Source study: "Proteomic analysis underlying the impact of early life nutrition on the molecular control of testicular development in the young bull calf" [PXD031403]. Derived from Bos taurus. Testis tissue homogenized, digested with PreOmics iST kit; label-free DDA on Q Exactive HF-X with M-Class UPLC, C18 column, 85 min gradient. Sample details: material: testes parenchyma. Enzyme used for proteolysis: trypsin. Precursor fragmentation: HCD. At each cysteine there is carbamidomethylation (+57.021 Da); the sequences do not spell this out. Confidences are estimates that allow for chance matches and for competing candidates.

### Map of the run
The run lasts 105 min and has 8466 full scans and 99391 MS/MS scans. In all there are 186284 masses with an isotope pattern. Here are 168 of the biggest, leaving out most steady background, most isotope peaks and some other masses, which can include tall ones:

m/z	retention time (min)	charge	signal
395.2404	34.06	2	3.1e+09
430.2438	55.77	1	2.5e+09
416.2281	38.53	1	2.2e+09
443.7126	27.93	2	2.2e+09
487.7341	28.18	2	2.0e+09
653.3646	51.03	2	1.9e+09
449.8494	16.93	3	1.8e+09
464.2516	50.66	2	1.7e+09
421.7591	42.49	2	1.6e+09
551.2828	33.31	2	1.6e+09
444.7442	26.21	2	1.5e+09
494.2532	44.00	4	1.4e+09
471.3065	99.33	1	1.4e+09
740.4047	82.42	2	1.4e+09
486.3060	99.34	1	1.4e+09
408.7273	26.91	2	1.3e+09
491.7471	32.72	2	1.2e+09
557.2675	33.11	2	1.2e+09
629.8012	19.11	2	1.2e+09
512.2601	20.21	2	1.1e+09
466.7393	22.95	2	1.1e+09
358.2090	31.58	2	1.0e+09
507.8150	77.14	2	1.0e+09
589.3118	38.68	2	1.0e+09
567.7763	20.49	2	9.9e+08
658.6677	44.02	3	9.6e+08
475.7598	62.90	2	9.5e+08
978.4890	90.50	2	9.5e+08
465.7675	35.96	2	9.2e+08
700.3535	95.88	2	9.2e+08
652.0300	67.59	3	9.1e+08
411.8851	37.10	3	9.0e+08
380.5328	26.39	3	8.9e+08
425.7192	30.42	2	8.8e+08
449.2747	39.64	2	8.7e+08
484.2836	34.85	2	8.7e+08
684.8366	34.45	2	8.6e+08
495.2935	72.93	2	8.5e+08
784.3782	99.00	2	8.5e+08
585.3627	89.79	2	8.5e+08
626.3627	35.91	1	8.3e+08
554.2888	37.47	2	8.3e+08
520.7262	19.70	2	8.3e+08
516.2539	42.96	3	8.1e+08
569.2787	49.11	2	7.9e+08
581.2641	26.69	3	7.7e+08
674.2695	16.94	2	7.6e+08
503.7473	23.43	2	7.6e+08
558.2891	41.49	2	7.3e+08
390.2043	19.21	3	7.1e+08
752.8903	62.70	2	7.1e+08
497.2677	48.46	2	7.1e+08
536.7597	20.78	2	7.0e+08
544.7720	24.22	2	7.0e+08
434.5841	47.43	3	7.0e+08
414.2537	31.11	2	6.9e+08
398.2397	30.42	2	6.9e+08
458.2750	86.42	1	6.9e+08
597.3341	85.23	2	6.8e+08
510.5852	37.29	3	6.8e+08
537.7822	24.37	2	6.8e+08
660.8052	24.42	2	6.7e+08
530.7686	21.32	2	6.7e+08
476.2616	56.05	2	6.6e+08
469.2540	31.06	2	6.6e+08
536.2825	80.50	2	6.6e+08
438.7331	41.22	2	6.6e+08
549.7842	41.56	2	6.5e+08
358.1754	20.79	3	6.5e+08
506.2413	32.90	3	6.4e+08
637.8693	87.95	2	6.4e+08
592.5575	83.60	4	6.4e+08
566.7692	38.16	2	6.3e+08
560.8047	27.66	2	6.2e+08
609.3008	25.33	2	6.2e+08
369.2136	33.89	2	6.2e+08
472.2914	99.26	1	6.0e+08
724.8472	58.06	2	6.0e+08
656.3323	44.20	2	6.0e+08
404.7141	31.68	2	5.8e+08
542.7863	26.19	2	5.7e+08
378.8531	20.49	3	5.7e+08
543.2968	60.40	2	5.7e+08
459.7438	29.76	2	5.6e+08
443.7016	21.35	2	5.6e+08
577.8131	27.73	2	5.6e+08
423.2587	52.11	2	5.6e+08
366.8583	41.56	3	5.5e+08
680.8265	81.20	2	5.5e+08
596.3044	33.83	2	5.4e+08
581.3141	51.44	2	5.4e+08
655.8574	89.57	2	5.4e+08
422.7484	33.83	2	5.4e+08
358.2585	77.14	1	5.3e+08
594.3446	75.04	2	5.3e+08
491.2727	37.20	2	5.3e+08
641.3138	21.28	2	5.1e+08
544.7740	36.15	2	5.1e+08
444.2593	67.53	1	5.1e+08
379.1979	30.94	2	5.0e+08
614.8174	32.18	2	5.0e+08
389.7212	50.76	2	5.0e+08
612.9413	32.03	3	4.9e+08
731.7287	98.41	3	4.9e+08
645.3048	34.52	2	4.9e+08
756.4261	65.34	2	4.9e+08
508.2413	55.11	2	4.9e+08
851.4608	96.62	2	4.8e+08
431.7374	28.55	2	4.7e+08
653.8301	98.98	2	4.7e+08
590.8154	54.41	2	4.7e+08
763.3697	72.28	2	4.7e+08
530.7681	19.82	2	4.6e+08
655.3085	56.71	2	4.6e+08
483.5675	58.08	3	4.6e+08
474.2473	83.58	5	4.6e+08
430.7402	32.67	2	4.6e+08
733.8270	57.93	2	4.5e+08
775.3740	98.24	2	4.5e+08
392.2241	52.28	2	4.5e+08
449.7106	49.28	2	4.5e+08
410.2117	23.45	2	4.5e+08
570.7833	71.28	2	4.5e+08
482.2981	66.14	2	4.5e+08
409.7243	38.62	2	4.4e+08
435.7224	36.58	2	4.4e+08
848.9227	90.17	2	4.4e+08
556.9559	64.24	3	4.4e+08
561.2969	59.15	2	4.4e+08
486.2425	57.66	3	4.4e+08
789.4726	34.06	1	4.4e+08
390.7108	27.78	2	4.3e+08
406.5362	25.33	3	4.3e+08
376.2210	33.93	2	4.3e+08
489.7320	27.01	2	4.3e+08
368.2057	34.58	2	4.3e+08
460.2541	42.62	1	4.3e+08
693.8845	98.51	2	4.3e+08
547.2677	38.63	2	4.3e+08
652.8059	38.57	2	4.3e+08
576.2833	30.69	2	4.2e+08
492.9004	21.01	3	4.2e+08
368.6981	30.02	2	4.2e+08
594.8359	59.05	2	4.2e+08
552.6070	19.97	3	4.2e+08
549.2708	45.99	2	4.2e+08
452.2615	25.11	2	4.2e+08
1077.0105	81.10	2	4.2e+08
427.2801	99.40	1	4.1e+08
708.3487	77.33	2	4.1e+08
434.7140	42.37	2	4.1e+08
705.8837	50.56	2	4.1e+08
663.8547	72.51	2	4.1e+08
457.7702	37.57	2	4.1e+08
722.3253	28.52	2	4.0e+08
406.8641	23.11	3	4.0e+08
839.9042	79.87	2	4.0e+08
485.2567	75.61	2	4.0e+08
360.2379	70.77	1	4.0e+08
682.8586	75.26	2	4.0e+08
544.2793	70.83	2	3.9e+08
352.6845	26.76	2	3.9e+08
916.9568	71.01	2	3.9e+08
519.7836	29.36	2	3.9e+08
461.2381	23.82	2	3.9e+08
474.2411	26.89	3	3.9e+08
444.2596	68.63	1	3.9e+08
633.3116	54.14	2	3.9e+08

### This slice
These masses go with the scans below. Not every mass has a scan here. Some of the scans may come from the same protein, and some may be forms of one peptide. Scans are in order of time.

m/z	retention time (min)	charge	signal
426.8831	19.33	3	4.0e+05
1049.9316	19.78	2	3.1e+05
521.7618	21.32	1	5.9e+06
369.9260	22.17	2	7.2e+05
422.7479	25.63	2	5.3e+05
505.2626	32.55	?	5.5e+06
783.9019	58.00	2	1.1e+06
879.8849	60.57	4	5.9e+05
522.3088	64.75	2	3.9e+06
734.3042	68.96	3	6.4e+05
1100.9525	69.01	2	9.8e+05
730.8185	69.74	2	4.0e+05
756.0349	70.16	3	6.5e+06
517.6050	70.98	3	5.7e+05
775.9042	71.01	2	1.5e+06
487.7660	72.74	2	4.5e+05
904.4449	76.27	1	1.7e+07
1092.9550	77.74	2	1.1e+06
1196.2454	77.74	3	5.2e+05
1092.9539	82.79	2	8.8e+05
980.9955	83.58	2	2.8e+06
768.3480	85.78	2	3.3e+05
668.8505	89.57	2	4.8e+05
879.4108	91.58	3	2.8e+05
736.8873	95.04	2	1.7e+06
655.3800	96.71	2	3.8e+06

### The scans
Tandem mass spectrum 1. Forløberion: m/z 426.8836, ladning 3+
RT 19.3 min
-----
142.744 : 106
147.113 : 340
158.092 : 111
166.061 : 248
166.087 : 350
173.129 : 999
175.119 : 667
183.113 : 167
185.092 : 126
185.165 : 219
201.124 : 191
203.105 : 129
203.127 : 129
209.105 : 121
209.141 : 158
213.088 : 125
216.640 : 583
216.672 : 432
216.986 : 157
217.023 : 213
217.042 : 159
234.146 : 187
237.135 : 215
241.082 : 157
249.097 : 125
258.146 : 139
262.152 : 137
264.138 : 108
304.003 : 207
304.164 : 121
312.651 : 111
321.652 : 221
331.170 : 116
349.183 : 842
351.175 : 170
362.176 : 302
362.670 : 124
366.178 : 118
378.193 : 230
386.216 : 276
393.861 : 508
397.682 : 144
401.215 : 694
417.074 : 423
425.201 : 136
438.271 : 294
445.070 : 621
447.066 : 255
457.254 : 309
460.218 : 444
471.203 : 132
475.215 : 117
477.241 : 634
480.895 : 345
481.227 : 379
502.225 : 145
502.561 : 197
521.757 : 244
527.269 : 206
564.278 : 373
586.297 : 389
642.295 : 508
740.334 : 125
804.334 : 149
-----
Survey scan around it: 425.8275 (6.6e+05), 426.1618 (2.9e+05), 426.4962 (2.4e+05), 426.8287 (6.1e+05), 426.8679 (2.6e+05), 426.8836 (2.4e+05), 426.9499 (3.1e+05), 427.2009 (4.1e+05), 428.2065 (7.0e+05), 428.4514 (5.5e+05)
Fragment matches: {"175.119": "y1", "386.216": "y3", "457.254": "y4", "586.297": "y5", "521.757": "y9²⁺", "393.861": "y10³⁺", "237.135": "b2", "158.092": "y1-NH3", "209.141": "a2"}
Proposed peptides:
- VHAFTHEAPNR - 99%

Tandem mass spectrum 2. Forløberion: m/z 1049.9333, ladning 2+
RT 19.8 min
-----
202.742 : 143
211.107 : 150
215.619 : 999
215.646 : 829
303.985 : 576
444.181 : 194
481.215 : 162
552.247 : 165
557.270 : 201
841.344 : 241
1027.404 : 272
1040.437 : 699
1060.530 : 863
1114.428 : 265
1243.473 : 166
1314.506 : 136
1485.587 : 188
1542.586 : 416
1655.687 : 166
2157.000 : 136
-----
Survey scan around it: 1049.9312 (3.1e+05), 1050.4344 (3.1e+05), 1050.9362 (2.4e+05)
Fragment matches: {"481.215": "y4", "552.247": "y5", "841.344": "y8", "1027.404": "y10", "1114.428": "y11", "1243.473": "y12", "1314.506": "y13", "1485.587": "y15", "1542.586": "y16", "1655.687": "y17", "444.181": "b4", "557.270": "b5"}
Proposed peptides:
- NSNQLGGNAESGESSDACSSK - 99%

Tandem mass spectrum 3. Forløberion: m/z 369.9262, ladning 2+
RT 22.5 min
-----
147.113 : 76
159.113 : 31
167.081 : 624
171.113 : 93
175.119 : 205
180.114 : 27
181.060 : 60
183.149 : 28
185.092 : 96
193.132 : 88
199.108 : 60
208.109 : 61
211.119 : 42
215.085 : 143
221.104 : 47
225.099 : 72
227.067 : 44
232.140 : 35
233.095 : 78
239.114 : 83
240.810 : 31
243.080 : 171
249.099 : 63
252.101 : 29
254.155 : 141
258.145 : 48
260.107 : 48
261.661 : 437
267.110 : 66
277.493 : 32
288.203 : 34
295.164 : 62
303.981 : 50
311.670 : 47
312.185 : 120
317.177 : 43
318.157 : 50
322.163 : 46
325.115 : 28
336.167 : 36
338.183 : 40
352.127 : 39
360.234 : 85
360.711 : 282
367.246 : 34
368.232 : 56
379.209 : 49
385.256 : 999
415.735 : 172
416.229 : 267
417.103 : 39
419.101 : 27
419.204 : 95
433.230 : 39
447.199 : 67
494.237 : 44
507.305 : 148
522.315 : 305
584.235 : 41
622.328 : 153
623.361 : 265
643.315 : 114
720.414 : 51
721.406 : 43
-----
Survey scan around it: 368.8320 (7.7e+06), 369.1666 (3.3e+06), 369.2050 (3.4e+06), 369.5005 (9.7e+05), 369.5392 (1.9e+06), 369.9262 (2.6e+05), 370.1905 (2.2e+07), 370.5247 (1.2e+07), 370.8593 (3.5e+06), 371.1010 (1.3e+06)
Fragment matches: no ion series assigned
Proposed peptides: unknown

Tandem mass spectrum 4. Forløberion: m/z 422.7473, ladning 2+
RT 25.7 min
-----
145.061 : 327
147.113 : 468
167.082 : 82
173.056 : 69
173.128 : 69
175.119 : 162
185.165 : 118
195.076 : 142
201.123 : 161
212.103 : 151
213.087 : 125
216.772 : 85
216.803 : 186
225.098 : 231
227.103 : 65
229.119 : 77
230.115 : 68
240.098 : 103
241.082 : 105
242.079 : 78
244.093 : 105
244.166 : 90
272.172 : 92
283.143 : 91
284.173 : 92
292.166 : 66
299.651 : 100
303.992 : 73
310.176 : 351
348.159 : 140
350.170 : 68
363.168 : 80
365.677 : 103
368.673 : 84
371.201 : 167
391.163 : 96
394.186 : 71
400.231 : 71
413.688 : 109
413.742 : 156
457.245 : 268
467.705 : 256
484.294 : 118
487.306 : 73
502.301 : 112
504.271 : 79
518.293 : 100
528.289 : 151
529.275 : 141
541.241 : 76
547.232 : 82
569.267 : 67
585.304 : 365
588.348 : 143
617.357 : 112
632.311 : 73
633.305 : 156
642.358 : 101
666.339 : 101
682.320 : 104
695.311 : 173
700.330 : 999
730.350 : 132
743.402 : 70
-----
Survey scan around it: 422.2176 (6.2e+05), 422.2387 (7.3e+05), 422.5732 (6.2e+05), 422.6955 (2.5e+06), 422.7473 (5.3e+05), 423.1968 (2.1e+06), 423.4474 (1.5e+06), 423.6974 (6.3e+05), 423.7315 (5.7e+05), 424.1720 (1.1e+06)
Fragment matches: {"147.113": "y1", "502.301": "y4", "230.115": "b2", "457.245": "b4", "585.304": "b5", "484.294": "y4-H2O", "212.103": "b2-H2O", "213.087": "b2-NH3", "413.742": "precursor-H2O²⁺"}
Proposed peptides:
- QTLNQLK - 98%

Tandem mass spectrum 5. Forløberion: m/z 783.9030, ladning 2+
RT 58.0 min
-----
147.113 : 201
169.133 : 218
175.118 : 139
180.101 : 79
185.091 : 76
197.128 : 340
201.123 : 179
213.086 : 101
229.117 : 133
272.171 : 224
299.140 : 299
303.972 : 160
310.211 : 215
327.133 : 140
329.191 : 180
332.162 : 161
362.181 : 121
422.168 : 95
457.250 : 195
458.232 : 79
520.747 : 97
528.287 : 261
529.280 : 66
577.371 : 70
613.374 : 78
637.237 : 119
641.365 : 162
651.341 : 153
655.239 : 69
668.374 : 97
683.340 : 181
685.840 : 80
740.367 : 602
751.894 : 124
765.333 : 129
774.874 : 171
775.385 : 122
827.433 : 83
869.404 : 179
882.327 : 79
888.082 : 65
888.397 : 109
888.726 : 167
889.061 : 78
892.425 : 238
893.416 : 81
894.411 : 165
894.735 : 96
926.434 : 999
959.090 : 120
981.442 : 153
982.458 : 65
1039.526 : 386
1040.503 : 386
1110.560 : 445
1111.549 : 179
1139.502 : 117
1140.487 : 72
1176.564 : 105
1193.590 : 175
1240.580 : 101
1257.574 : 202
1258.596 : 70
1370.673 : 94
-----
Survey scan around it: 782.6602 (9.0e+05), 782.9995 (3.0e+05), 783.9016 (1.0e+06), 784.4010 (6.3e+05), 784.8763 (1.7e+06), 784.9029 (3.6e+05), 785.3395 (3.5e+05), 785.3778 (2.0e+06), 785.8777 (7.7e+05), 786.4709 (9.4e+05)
Fragment matches: {"175.118": "y1", "272.171": "y2", "329.191": "y3", "458.232": "y4", "529.280": "y5", "683.340": "y7", "740.367": "y8", "869.404": "y9", "926.434": "y10", "1039.526": "y11", "1110.560": "y12", "1257.574": "y13", "1370.673": "y14", "685.840": "y14²⁺", "197.128": "b2", "310.211": "b3", "457.250": "b4", "528.287": "b5", "641.365": "b6", "827.433": "b8", "362.181": "y8-NH3²⁺", "1193.590": "y13-CH4SO", "1240.580": "y13-NH3", "577.371": "b6-CH4SO", "169.133": "a2", "613.374": "a6", "775.385": "precursor-NH3²⁺", "332.162": "internal-LM[Oxidation]A"}
Proposed peptides:
- PVLM[Oxidation]ALGEGPGAEGPR - 99%

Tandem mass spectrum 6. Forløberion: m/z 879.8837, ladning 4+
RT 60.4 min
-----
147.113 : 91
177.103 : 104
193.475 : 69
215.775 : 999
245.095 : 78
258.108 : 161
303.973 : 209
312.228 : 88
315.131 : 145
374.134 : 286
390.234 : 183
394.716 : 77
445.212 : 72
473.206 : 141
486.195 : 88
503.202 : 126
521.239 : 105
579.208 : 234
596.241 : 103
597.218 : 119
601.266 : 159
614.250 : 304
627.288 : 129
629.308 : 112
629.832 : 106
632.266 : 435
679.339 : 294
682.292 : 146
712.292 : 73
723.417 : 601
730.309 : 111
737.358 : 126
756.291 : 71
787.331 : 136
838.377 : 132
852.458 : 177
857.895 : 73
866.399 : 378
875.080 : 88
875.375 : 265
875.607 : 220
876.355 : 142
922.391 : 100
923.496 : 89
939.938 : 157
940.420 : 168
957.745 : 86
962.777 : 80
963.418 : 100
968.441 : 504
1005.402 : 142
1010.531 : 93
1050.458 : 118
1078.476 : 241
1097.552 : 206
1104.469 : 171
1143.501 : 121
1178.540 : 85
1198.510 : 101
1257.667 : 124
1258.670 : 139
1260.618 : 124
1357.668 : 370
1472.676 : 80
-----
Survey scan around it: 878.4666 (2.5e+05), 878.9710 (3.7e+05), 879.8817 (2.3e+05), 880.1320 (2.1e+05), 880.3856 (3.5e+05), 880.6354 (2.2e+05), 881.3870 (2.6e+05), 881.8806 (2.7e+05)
Fragment matches: {"147.113": "y1", "390.234": "y4", "723.417": "y7", "852.458": "y8", "923.496": "y9", "1010.531": "y10", "1097.552": "y11", "1260.618": "y12", "1357.668": "y13", "679.339": "y13²⁺", "1472.676": "y14", "866.399": "y17²⁺", "939.938": "y18²⁺", "968.441": "y19²⁺", "1078.476": "y21²⁺", "632.266": "b7", "876.355": "b9", "1005.402": "b10", "1104.469": "b11", "857.895": "y17-NH3²⁺", "1198.510": "y23-NH3²⁺", "486.195": "b6-H2O", "614.250": "b7-H2O", "712.292": "b8-NH3", "875.375": "precursor-H2O⁴⁺", "245.095": "internal-PM[Oxidation]", "258.108": "internal-QE", "315.131": "internal-QEG", "473.206": "internal-PM[Oxidation]EV", "601.266": "internal-PM[Oxidation]EVQ", "730.309": "internal-PM[Oxidation]EVQE"}
Proposed peptides:
- QGSGSSQPM[Oxidation]EVQEGYGFGSDDPYSSAEPHVSGVK - 99%

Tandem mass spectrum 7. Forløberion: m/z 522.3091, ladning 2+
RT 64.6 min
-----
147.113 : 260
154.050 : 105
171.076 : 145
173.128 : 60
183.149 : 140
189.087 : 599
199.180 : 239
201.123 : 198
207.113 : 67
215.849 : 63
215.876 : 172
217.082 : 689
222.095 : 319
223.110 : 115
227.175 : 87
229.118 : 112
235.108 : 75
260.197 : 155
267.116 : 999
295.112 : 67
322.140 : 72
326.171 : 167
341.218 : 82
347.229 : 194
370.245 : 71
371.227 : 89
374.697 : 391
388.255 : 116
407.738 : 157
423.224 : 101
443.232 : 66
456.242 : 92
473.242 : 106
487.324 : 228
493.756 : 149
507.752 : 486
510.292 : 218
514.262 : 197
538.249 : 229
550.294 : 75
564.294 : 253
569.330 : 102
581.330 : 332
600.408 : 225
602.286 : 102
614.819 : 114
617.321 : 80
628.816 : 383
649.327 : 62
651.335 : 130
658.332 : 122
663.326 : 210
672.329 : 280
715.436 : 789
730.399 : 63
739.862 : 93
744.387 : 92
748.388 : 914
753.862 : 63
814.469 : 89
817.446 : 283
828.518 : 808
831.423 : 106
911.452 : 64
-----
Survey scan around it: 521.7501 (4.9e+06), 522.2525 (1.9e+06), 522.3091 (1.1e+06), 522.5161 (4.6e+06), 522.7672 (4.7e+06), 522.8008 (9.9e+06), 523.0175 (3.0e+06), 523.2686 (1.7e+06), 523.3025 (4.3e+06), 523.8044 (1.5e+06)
Fragment matches: {"147.113": "y1", "617.321": "y5", "730.399": "y6", "817.446": "y7", "227.175": "b2", "199.180": "a2"}
Proposed peptides:
- LLSLLQNDK - 75%
- SLLLNNELK - 5%
- something unlisted - 20%
Another sequence also explains some of the peaks.
Likely also present: MYPIDFEK/2 at m/z 521.75, with b2 295.112, y3 423.224, y4 538.249, y5 651.335, y6 748.388, y7 911.452

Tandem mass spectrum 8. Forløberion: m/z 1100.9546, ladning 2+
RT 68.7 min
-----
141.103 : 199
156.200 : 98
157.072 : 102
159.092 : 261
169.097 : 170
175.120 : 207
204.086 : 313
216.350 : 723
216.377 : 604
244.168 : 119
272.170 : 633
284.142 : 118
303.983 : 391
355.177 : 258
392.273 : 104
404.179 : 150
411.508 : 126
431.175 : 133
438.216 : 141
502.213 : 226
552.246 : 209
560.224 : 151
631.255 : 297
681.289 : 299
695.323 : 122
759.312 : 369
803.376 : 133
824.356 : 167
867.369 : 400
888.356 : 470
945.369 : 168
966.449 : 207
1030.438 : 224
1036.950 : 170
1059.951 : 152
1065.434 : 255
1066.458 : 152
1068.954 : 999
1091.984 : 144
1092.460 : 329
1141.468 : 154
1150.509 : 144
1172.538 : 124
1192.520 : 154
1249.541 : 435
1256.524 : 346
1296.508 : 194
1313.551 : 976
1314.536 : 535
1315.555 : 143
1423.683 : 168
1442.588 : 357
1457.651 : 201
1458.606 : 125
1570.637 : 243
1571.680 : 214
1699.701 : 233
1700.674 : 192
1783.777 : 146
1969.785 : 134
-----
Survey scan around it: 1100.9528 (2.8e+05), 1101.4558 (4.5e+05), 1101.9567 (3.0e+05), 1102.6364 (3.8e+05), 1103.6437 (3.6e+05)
Fragment matches: {"175.120": "y1", "552.246": "y4", "681.289": "y5", "867.369": "y6", "1030.438": "y7", "1256.524": "y9", "1313.551": "y10", "1442.588": "y11", "1570.637": "y12", "1699.701": "y13", "1065.434": "y16²⁺", "169.097": "b2", "355.177": "b3", "502.213": "b4", "631.255": "b5", "759.312": "b6", "888.356": "b7", "945.369": "b8", "1141.468": "y8-H2O", "1296.508": "y10-NH3", "438.216": "b4-CH4SO", "824.356": "b7-CH4SO", "141.103": "a2", "1068.954": "precursor-CH4SO²⁺", "284.142": "internal-PW", "431.175": "internal-PWM[Oxidation]", "159.092": "imm(W)"}
Proposed peptides:
- APWM[Oxidation]EQEGPEYWEEM[Oxidation]TR - 99%

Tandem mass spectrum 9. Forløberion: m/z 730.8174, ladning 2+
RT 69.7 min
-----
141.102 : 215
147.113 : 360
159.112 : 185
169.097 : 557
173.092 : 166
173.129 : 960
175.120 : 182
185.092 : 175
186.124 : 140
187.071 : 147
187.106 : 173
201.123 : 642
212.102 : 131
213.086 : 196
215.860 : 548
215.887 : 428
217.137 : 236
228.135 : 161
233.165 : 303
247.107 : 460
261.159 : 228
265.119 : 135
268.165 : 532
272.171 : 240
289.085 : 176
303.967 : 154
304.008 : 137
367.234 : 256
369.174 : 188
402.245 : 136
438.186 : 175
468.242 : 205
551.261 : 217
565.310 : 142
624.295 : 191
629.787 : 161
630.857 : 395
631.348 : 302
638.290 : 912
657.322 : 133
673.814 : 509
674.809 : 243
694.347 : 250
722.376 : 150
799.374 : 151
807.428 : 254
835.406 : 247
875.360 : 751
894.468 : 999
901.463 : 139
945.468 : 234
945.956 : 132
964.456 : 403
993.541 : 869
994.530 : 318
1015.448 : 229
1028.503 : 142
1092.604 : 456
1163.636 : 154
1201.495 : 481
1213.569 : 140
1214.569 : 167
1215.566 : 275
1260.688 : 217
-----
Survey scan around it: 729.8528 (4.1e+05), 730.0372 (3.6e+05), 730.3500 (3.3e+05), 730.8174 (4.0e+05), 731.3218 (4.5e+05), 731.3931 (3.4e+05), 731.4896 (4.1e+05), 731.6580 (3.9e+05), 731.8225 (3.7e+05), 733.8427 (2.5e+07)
Fragment matches: {"175.120": "y1", "272.171": "y2", "835.406": "y6", "964.456": "y7", "551.261": "y8²⁺", "289.085": "b2"}
Proposed peptides:
- [Acetyl]-MDAHEDYVWPR - 90%

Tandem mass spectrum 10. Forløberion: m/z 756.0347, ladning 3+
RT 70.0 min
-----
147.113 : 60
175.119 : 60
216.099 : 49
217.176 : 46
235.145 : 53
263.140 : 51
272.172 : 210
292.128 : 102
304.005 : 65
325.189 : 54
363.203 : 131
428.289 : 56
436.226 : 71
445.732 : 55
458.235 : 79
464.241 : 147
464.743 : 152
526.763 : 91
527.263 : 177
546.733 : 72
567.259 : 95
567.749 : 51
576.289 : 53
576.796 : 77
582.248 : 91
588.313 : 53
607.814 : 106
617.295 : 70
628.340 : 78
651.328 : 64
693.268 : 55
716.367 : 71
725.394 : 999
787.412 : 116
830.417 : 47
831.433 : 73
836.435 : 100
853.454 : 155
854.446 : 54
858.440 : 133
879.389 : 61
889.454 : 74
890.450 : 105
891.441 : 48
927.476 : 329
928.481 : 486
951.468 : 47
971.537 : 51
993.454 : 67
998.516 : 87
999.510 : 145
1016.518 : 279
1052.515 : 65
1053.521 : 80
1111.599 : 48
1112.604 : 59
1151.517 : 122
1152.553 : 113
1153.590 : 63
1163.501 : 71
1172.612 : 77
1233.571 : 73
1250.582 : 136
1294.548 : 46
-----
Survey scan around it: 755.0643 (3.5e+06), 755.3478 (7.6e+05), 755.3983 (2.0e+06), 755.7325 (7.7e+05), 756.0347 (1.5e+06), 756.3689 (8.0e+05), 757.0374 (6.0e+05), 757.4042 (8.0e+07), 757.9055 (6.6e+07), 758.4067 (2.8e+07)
Fragment matches: {"175.119": "y1", "272.172": "y2", "458.235": "y4", "628.340": "y6", "725.394": "y7", "363.203": "y7²⁺", "853.454": "y8", "1016.518": "y9", "1172.612": "y11", "879.389": "b8", "993.454": "b9", "1151.517": "b11", "1250.582": "b12", "836.435": "y8-NH3", "998.516": "y9-H2O", "1052.515": "y19-H2O²⁺", "567.259": "b11-H2O²⁺", "567.749": "b11-NH3²⁺", "1233.571": "b12-NH3", "216.099": "internal-NT", "235.145": "internal-VY-CO", "263.140": "internal-VY", "292.128": "internal-YQ", "325.189": "internal-PGLG"}
Proposed peptides:
- GSHSLSYFNTGVYQPGLGEPR - 99%

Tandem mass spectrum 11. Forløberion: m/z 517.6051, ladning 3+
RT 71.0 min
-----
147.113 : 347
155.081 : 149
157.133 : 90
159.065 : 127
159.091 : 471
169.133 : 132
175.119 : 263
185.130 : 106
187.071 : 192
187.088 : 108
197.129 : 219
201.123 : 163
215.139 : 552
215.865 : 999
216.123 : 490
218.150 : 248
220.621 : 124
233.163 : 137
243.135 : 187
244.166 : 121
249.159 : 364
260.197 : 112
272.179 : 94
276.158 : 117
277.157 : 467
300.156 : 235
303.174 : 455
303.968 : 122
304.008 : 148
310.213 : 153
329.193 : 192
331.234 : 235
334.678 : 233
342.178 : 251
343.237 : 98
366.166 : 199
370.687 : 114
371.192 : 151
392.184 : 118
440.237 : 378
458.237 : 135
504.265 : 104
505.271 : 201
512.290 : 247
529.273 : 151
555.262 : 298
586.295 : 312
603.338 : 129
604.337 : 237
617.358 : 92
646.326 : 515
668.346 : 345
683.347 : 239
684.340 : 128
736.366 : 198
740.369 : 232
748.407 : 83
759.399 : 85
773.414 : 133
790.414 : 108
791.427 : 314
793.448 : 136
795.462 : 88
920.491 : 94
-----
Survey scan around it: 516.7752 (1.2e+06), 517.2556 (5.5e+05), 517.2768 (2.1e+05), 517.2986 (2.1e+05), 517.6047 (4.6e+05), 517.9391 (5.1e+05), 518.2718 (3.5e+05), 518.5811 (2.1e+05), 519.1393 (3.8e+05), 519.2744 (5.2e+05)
Relative to scan 5, this peptide measures about 16.00 Da lighter. Shared peaks include scan 5's b2, b3, y1, y3, y4, y5, y7 and y8. Moved by the same mass: that scan's b5 to 512.290.
Fragment matches: {"175.119": "y1", "329.193": "y3", "458.237": "y4", "529.273": "y5", "586.295": "y6", "683.347": "y7", "342.178": "y7²⁺", "740.369": "y8", "370.687": "y8²⁺", "197.129": "b2", "310.213": "b3", "512.290": "b5", "169.133": "a2"}
Proposed peptides:
- PVLMALGEGPGAEGPR - 99%

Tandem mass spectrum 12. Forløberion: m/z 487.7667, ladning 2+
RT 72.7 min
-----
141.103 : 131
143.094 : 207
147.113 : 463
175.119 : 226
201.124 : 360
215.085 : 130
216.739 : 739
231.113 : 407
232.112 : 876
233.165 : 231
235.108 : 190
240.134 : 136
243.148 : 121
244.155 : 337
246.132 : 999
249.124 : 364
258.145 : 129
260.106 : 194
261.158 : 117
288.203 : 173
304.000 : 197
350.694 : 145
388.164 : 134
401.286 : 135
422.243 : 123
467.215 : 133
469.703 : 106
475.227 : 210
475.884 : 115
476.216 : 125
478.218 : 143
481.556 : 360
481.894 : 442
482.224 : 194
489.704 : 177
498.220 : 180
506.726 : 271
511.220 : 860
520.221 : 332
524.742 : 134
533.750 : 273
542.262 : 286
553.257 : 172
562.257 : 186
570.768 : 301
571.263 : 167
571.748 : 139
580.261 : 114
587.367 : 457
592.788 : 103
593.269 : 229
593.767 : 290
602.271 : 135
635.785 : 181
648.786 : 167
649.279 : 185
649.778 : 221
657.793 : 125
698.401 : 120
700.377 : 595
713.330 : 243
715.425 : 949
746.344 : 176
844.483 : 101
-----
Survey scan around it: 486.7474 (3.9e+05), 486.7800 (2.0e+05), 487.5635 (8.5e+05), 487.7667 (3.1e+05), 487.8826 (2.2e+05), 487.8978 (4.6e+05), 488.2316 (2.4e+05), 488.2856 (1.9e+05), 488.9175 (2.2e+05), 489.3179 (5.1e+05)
Fragment matches: {"175.119": "y1", "288.203": "y2", "401.286": "y3", "587.367": "y4", "715.425": "y5", "260.106": "b2", "388.164": "b3", "698.401": "y5-NH3", "232.112": "a2"}
Proposed peptides:
- CVQWLLR - 99%

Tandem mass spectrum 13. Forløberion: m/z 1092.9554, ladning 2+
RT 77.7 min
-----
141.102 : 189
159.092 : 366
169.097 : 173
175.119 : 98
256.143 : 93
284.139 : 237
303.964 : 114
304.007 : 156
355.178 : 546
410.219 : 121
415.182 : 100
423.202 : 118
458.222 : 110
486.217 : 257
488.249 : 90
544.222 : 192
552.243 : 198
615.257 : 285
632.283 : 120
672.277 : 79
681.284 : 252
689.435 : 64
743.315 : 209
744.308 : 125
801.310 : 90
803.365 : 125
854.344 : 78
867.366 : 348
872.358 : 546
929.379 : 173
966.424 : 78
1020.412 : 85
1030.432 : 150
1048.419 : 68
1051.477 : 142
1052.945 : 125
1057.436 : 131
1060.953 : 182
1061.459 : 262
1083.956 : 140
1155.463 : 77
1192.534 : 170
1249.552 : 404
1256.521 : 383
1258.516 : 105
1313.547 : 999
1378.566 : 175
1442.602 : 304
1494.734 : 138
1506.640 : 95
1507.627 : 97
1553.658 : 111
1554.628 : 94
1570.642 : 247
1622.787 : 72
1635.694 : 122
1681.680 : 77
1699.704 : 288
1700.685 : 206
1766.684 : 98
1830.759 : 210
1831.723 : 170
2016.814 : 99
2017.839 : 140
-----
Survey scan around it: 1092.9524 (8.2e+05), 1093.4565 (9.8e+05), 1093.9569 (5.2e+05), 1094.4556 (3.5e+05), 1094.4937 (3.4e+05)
Against scan 8, this peptide measures about 16.00 Da lighter. Shared peaks include that scan's y5, y6, y7, y9, y10, y11, y12 and y13. Moved by the same mass: that scan's b4 to 486.217, b5 to 615.257, b6 to 743.315, b7 to 872.358, b8 to 929.379.
Fragment matches: {"175.119": "y1", "423.202": "y3", "552.243": "y4", "681.284": "y5", "867.366": "y6", "1030.432": "y7", "1256.521": "y9", "1313.547": "y10", "1442.602": "y11", "1570.642": "y12", "1699.704": "y13", "2016.814": "y15", "1057.436": "y16²⁺", "169.097": "b2", "355.178": "b3", "486.217": "b4", "615.257": "b5", "743.315": "b6", "872.358": "b7", "929.379": "b8", "1155.463": "b10", "488.249": "y4-CH4SO", "803.365": "y6-CH4SO", "1192.534": "y9-CH4SO", "1249.552": "y10-CH4SO", "1506.640": "y12-CH4SO", "1635.694": "y13-CH4SO", "1681.680": "y13-H2O", "1048.419": "y16-H2O²⁺", "854.344": "b7-H2O", "141.102": "a2", "458.222": "a4", "1060.953": "precursor-CH4SO²⁺", "1083.956": "precursor-H2O²⁺", "256.143": "internal-PW-CO", "284.139": "internal-PW", "415.182": "internal-PWM", "544.222": "internal-PWME", "672.277": "internal-PWMEQ", "159.092": "imm(W)", "1061.459": "precursor-CH4SO²⁺ M+1"}
Proposed peptides:
- APWMEQEGPEYWEEM[Oxidation]TR - 99%

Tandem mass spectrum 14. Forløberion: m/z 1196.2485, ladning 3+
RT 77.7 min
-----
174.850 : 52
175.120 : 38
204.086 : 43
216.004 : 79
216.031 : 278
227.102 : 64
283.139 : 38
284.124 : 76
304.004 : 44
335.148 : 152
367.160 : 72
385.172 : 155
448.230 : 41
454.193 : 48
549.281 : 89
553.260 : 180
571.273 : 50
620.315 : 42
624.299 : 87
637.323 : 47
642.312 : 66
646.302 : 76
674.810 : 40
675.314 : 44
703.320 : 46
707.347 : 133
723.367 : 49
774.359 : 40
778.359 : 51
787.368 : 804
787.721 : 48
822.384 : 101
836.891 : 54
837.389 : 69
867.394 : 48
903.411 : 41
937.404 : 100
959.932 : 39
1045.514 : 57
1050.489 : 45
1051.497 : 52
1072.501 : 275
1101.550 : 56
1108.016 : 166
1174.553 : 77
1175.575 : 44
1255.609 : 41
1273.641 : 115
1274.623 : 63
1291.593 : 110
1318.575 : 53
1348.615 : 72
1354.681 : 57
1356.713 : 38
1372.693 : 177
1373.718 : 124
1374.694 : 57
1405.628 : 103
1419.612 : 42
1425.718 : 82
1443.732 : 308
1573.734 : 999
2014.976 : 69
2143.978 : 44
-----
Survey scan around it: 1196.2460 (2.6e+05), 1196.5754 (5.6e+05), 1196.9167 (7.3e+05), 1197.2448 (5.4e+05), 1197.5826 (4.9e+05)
Fragment matches: {"175.120": "y1", "335.148": "y2", "448.230": "y3", "549.281": "y4", "620.315": "y5", "707.347": "y6", "822.384": "y7", "937.404": "y8", "1050.489": "y9", "1291.593": "y12", "646.302": "y12²⁺", "1348.615": "y13", "674.810": "y13²⁺", "1405.628": "y14", "703.320": "y14²⁺", "1573.734": "y16", "787.368": "y16²⁺", "836.891": "y17²⁺", "2143.978": "y22", "1072.501": "y22²⁺", "1108.016": "y23²⁺", "1045.514": "b12", "1174.553": "b13", "1273.641": "b14", "1372.693": "b15", "1443.732": "b16", "778.359": "y16-H2O²⁺", "1255.609": "b14-H2O", "1354.681": "b15-H2O", "1425.718": "b16-H2O", "227.102": "internal-PE", "283.139": "internal-PAGG", "284.124": "internal-PEG", "385.172": "internal-PEGT", "571.273": "internal-PEGTSV", "675.314": "y13²⁺ M+1", "837.389": "y17²⁺ M+1", "1051.497": "y9 M+1"}
Proposed peptides:
- LASPSGSTSSGLEVVAPEGTSVPAGGPGSLDDSATICR - 99%

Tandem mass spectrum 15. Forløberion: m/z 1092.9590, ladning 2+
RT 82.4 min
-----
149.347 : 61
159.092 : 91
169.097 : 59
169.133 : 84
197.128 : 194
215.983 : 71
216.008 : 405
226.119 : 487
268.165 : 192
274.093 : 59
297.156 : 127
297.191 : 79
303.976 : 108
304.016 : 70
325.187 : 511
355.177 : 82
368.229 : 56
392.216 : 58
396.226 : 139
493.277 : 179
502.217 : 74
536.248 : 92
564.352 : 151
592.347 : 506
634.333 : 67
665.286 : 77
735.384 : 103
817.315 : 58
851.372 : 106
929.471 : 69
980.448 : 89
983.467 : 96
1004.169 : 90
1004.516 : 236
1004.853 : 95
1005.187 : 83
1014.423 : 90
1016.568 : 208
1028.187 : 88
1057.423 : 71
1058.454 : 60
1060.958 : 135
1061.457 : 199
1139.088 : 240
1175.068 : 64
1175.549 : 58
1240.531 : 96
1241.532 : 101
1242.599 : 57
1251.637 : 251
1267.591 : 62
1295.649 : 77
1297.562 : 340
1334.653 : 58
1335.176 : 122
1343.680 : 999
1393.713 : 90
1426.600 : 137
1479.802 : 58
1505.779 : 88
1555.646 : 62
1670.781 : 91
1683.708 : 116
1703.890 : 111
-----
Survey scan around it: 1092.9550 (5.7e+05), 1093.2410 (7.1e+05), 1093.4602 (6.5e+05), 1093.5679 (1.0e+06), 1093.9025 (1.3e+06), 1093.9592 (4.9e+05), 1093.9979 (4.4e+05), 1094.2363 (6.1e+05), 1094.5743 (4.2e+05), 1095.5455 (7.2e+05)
Same precursor as scan 13, but 5 min later. A modification may sit on another residue here, which would move the fragments between the two sites. Recurring here: scan 13's b2, b3 and y16²⁺.
Fragment matches: {"536.248": "y4", "665.286": "y5", "851.372": "y6", "1014.423": "y7", "1240.531": "y9", "1297.562": "y10", "1426.600": "y11", "1683.708": "y13", "1057.423": "y16²⁺", "169.097": "b2", "355.177": "b3", "502.217": "b4", "1060.958": "precursor-CH4SO²⁺", "159.092": "imm(W)", "1061.457": "precursor-CH4SO²⁺ M+1", "1241.532": "y9 M+1"}
Proposed peptides:
- APWM[Oxidation]EQEGPEYWEEMTR - 99%

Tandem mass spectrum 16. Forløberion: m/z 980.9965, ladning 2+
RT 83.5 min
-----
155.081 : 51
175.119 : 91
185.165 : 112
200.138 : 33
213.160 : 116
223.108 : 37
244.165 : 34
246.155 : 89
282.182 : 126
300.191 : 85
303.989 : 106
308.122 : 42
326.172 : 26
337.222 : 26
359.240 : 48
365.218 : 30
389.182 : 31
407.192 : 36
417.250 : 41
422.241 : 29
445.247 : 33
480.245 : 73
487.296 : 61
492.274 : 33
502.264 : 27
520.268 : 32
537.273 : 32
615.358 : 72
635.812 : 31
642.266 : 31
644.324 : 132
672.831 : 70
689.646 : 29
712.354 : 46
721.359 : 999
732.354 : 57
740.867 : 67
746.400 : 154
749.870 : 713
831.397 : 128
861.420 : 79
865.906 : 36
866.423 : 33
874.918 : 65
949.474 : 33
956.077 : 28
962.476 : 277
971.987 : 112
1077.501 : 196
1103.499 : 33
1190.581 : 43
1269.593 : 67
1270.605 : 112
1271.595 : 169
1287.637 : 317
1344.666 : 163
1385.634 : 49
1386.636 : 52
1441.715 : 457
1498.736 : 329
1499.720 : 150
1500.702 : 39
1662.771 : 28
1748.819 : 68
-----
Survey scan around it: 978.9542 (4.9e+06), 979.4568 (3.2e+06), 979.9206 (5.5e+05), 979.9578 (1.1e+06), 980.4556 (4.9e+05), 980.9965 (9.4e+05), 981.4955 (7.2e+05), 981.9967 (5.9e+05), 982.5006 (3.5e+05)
Fragment matches: {"175.119": "y1", "246.155": "y2", "359.240": "y3", "487.296": "y4", "615.358": "y5", "746.400": "y6", "861.420": "y7", "962.476": "y8", "1077.501": "y9", "1190.581": "y10", "1287.637": "y11", "644.324": "y11²⁺", "1344.666": "y12", "672.831": "y12²⁺", "1441.715": "y13", "721.359": "y13²⁺", "1498.736": "y14", "749.870": "y14²⁺", "831.397": "y15²⁺", "1748.819": "y16", "874.918": "y16²⁺", "213.160": "b2", "300.191": "b3", "520.268": "b5", "1270.605": "y11-NH3", "635.812": "y11-NH3²⁺", "712.354": "y13-H2O²⁺", "740.867": "y14-H2O²⁺", "865.906": "y16-H2O²⁺", "282.182": "b3-H2O", "445.247": "b4-H2O", "502.264": "b5-H2O", "185.165": "a2", "971.987": "precursor-H2O²⁺", "155.081": "internal-GP", "308.122": "internal-SYG", "326.172": "internal-PLD", "365.218": "internal-PGPL", "480.245": "internal-PGPLD"}
Proposed peptides:
- VLSYGPGPLDTDMQQLAR - 99%

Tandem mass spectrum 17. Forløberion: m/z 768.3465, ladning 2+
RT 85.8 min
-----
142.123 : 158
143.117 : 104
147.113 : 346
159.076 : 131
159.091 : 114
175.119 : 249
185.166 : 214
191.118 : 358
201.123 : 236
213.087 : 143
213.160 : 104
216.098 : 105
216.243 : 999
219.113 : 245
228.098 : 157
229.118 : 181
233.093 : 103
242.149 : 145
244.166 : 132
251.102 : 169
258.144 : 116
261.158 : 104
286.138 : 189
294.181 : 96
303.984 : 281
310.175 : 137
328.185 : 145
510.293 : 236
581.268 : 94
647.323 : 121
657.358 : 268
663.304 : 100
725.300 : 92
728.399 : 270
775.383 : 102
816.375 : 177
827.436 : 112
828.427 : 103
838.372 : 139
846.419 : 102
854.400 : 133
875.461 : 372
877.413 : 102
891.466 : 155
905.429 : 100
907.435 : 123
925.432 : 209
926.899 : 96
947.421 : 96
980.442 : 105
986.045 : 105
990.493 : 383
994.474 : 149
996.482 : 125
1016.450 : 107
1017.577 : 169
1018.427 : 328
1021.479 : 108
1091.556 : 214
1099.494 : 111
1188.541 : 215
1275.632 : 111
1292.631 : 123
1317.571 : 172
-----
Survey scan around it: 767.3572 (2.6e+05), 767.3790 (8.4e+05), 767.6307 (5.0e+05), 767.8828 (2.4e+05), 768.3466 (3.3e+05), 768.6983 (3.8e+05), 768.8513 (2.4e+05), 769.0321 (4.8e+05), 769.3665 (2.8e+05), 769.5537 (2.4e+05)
Fragment matches: {"147.113": "y1", "294.181": "y2", "816.375": "y6", "1018.427": "y8", "1188.541": "y10", "1317.571": "y11", "219.113": "b2", "191.118": "a2"}
Proposed peptides:
- AFEGLSDFCNTFK - 99%
Likely also present: GTSVDGHSLASSNTDFAFSLYK/3 at m/z 768.70, with b2 159.076, y2 310.175, y4 510.293, y5 657.358, y6 728.399, b9 854.400, y7 875.461, b10 925.432, y8 990.493, b12 1099.494

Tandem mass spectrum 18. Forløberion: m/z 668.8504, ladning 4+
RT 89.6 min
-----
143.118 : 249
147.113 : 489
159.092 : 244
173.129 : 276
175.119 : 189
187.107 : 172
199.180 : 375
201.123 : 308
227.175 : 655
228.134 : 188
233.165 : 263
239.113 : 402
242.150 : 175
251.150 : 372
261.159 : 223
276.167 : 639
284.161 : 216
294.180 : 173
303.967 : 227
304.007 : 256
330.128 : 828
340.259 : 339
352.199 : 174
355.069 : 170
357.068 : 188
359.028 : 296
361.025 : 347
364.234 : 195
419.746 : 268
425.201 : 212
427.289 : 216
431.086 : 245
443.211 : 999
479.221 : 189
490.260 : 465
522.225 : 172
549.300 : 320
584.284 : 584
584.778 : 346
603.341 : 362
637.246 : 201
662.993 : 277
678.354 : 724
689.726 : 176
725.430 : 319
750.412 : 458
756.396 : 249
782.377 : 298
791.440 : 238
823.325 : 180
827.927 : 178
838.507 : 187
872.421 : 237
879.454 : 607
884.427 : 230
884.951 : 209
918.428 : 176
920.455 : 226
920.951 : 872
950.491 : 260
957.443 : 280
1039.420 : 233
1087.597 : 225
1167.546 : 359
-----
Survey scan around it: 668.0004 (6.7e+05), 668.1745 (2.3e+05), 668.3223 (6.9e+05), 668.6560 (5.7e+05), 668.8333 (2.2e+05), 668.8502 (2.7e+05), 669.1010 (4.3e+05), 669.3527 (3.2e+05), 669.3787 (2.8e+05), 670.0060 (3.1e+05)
Fragment matches: {"147.113": "y1", "159.092": "y4³⁺", "782.377": "y7", "251.150": "b2", "364.234": "b3", "678.354": "b6", "791.440": "b7"}
Proposed peptides:
- LHIAQDINQENLQLFLGSYNGR[Deamidated]K - 20%
- LHIAQDINQENLQLFLGSYN[Deamidated]GRK - 10%
- something unlisted - 70%
The peaks do not settle the modification site.

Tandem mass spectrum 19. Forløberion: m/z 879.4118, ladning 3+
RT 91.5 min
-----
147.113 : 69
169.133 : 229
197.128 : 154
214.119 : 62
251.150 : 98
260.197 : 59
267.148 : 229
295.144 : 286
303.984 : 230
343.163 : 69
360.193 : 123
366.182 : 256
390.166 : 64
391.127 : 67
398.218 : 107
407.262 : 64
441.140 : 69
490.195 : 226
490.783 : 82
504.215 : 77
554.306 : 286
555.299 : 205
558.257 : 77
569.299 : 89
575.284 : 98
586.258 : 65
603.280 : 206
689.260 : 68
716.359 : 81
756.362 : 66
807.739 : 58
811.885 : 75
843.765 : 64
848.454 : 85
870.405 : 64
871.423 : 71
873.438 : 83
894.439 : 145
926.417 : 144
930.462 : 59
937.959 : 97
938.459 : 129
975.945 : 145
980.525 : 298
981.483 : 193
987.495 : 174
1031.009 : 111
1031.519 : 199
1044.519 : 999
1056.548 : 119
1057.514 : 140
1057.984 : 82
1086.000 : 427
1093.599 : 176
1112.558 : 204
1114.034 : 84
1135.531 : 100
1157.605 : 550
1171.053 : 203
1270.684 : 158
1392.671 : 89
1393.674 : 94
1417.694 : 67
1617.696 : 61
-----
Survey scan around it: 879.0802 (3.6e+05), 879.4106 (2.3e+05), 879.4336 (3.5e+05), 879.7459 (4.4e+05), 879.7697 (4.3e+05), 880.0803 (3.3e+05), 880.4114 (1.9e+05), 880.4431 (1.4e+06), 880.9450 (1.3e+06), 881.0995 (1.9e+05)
Fragment matches: {"554.306": "y5", "756.362": "y7", "1392.671": "y12", "926.417": "y16²⁺", "975.945": "y17²⁺", "1086.000": "y19²⁺", "1135.531": "y20²⁺", "1171.053": "y21²⁺", "295.144": "b2", "366.182": "b3", "267.148": "a2", "1393.674": "y12 M+1"}
Proposed peptides:
- FFAVGYVDDTQFARFDSDAPNPR via the M+1 peak - 90%

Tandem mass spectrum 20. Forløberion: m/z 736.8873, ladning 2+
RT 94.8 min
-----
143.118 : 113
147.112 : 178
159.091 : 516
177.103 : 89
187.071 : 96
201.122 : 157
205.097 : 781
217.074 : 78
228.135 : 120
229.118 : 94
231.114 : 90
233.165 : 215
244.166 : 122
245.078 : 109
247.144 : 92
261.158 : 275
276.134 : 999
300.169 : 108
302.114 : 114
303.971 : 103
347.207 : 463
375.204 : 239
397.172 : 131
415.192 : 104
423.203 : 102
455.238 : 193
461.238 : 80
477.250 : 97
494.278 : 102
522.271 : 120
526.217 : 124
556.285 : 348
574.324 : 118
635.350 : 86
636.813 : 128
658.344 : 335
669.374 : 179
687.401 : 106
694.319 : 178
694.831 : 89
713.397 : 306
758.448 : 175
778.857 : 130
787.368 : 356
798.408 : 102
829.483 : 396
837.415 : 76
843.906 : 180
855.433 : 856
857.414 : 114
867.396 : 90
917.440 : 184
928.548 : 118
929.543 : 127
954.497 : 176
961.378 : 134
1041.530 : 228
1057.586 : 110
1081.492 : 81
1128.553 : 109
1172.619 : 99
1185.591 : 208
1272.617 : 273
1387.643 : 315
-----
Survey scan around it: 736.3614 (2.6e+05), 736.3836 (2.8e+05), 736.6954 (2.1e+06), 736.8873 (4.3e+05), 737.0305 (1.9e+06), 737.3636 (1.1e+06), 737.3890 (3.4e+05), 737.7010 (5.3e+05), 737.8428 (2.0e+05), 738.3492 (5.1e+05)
Fragment matches: {"147.112": "y1", "461.238": "y4", "574.324": "y5", "687.401": "y6", "758.448": "y7", "829.483": "y8", "928.548": "y9", "1057.586": "y10", "1172.619": "y11", "187.071": "b2", "201.122": "y2-NH3", "397.172": "b4-H2O", "526.217": "b5-H2O", "929.543": "y9 M+1"}
Proposed peptides:
- EGLDEVAAIINEAK via the M+1 peak - 90%

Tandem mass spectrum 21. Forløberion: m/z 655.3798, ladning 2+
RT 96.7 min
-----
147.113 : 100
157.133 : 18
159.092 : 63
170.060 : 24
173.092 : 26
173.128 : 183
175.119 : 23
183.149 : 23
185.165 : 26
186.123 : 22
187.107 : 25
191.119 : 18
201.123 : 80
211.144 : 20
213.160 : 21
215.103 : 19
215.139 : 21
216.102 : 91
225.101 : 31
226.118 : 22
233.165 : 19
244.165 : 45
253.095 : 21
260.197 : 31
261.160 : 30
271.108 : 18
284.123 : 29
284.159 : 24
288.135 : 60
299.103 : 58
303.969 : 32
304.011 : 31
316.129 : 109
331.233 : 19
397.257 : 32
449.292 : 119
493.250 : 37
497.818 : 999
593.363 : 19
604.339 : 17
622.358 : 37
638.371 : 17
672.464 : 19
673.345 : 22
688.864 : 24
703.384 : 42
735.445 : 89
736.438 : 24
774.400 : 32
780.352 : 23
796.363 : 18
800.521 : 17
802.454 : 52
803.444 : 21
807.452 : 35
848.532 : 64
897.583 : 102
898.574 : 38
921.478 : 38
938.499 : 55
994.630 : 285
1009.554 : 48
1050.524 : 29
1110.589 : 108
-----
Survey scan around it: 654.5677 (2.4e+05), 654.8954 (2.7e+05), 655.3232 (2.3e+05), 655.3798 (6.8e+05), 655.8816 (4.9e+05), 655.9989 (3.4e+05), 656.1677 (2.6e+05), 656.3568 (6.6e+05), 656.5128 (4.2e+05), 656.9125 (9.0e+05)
Fragment matches: {"147.113": "y1", "260.197": "y2", "672.464": "y6", "800.521": "y7", "897.583": "y8", "449.292": "y8²⁺", "994.630": "y9", "497.818": "y9²⁺", "316.129": "b2", "288.135": "a2", "185.165": "internal-VL-CO", "187.107": "internal-SV", "213.160": "internal-VL", "226.118": "internal-PQ", "622.358": "internal-PPQLSV", "159.092": "imm(W)"}
Proposed peptides:
- WEPPQLSVLIK - 99%
Likely also present: TVTAMDVVYALK/2 at m/z 655.86, with b2 201.123, y3 331.233, y5 593.363, y8 938.499, y10 1110.589

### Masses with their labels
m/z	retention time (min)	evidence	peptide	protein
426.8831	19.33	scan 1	VHAFTHEAPNR	WDR6
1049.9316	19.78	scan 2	NSNQLGGNAESGESSDACSSK	CNOT10
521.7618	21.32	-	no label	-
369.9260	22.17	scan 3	no label	-
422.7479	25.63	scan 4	QTLNQLK	CNOT10
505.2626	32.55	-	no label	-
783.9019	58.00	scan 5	PVLM[Oxidation]ALGEGPGAEGPR	TRIM28
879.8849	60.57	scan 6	QGSGSSQPM[Oxidation]EVQEGYGFGSDDPYSSAEPHVSGVK	TRIM28
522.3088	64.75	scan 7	LLSLLQNDK (uncertain)	SPR, if the peptide is right
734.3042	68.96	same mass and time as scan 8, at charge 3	APWM[Oxidation]EQEGPEYWEEM[Oxidation]TR	BoLA
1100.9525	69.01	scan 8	APWM[Oxidation]EQEGPEYWEEM[Oxidation]TR	BoLA
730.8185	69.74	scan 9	[Acetyl]-MDAHEDYVWPR	WDR6
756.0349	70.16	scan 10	GSHSLSYFNTGVYQPGLGEPR	BoLA
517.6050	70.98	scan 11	PVLMALGEGPGAEGPR	TRIM28
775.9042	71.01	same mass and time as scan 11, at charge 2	PVLMALGEGPGAEGPR	TRIM28
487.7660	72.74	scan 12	CVQWLLR	BoLA
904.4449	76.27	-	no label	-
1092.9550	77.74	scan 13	APWMEQEGPEYWEEM[Oxidation]TR	BoLA
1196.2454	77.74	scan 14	LASPSGSTSSGLEVVAPEGTSVPAGGPGSLDDSATICR	TRIM28
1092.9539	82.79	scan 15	APWM[Oxidation]EQEGPEYWEEMTR	BoLA
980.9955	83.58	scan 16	VLSYGPGPLDTDMQQLAR	SPR
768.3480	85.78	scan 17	AFEGLSDFCNTFK	DYSF
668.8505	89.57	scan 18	LHIAQDINQENLQLFLGSYNGR[Deamidated]K (only a guess)	NDRG3, if the peptide is right
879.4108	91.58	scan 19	FFAVGYVDDTQFARFDSDAPNPR via the M+1 peak	BoLA
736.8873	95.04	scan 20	EGLDEVAAIINEAK via the M+1 peak	CKAP5
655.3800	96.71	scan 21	WEPPQLSVLIK	BoLA

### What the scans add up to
- Scans 1 and 9: 2 peptides of tRNA (34-2'-O)-methyltransferase regulator WDR6 (WDR6, A7Z052). These scans cover residues 1-11 and 920-930 of its 1124 residues.
- Scans 2 and 4: 2 peptides of CCR4-NOT transcription complex subunit 10 (CNOT10, A4IFB6). These scans cover residues 85-91 and 487-507 of its 743 residues.
- Scans 5, 6, 11 and 14: 3 peptides of Transcription intermediary factor 1-beta (TRIM28, E1BJG5). These scans cover residues 439-472 and 579-632 of its 838 residues.
- Scans 8, 10, 12, 13, 15, 19 and 21: 5 peptides of Ig-like domain-containing protein (BoLA, F1MZQ5). These scans cover residues 22-65, 70-86, 185-191 and 295-305 of its 360 residues.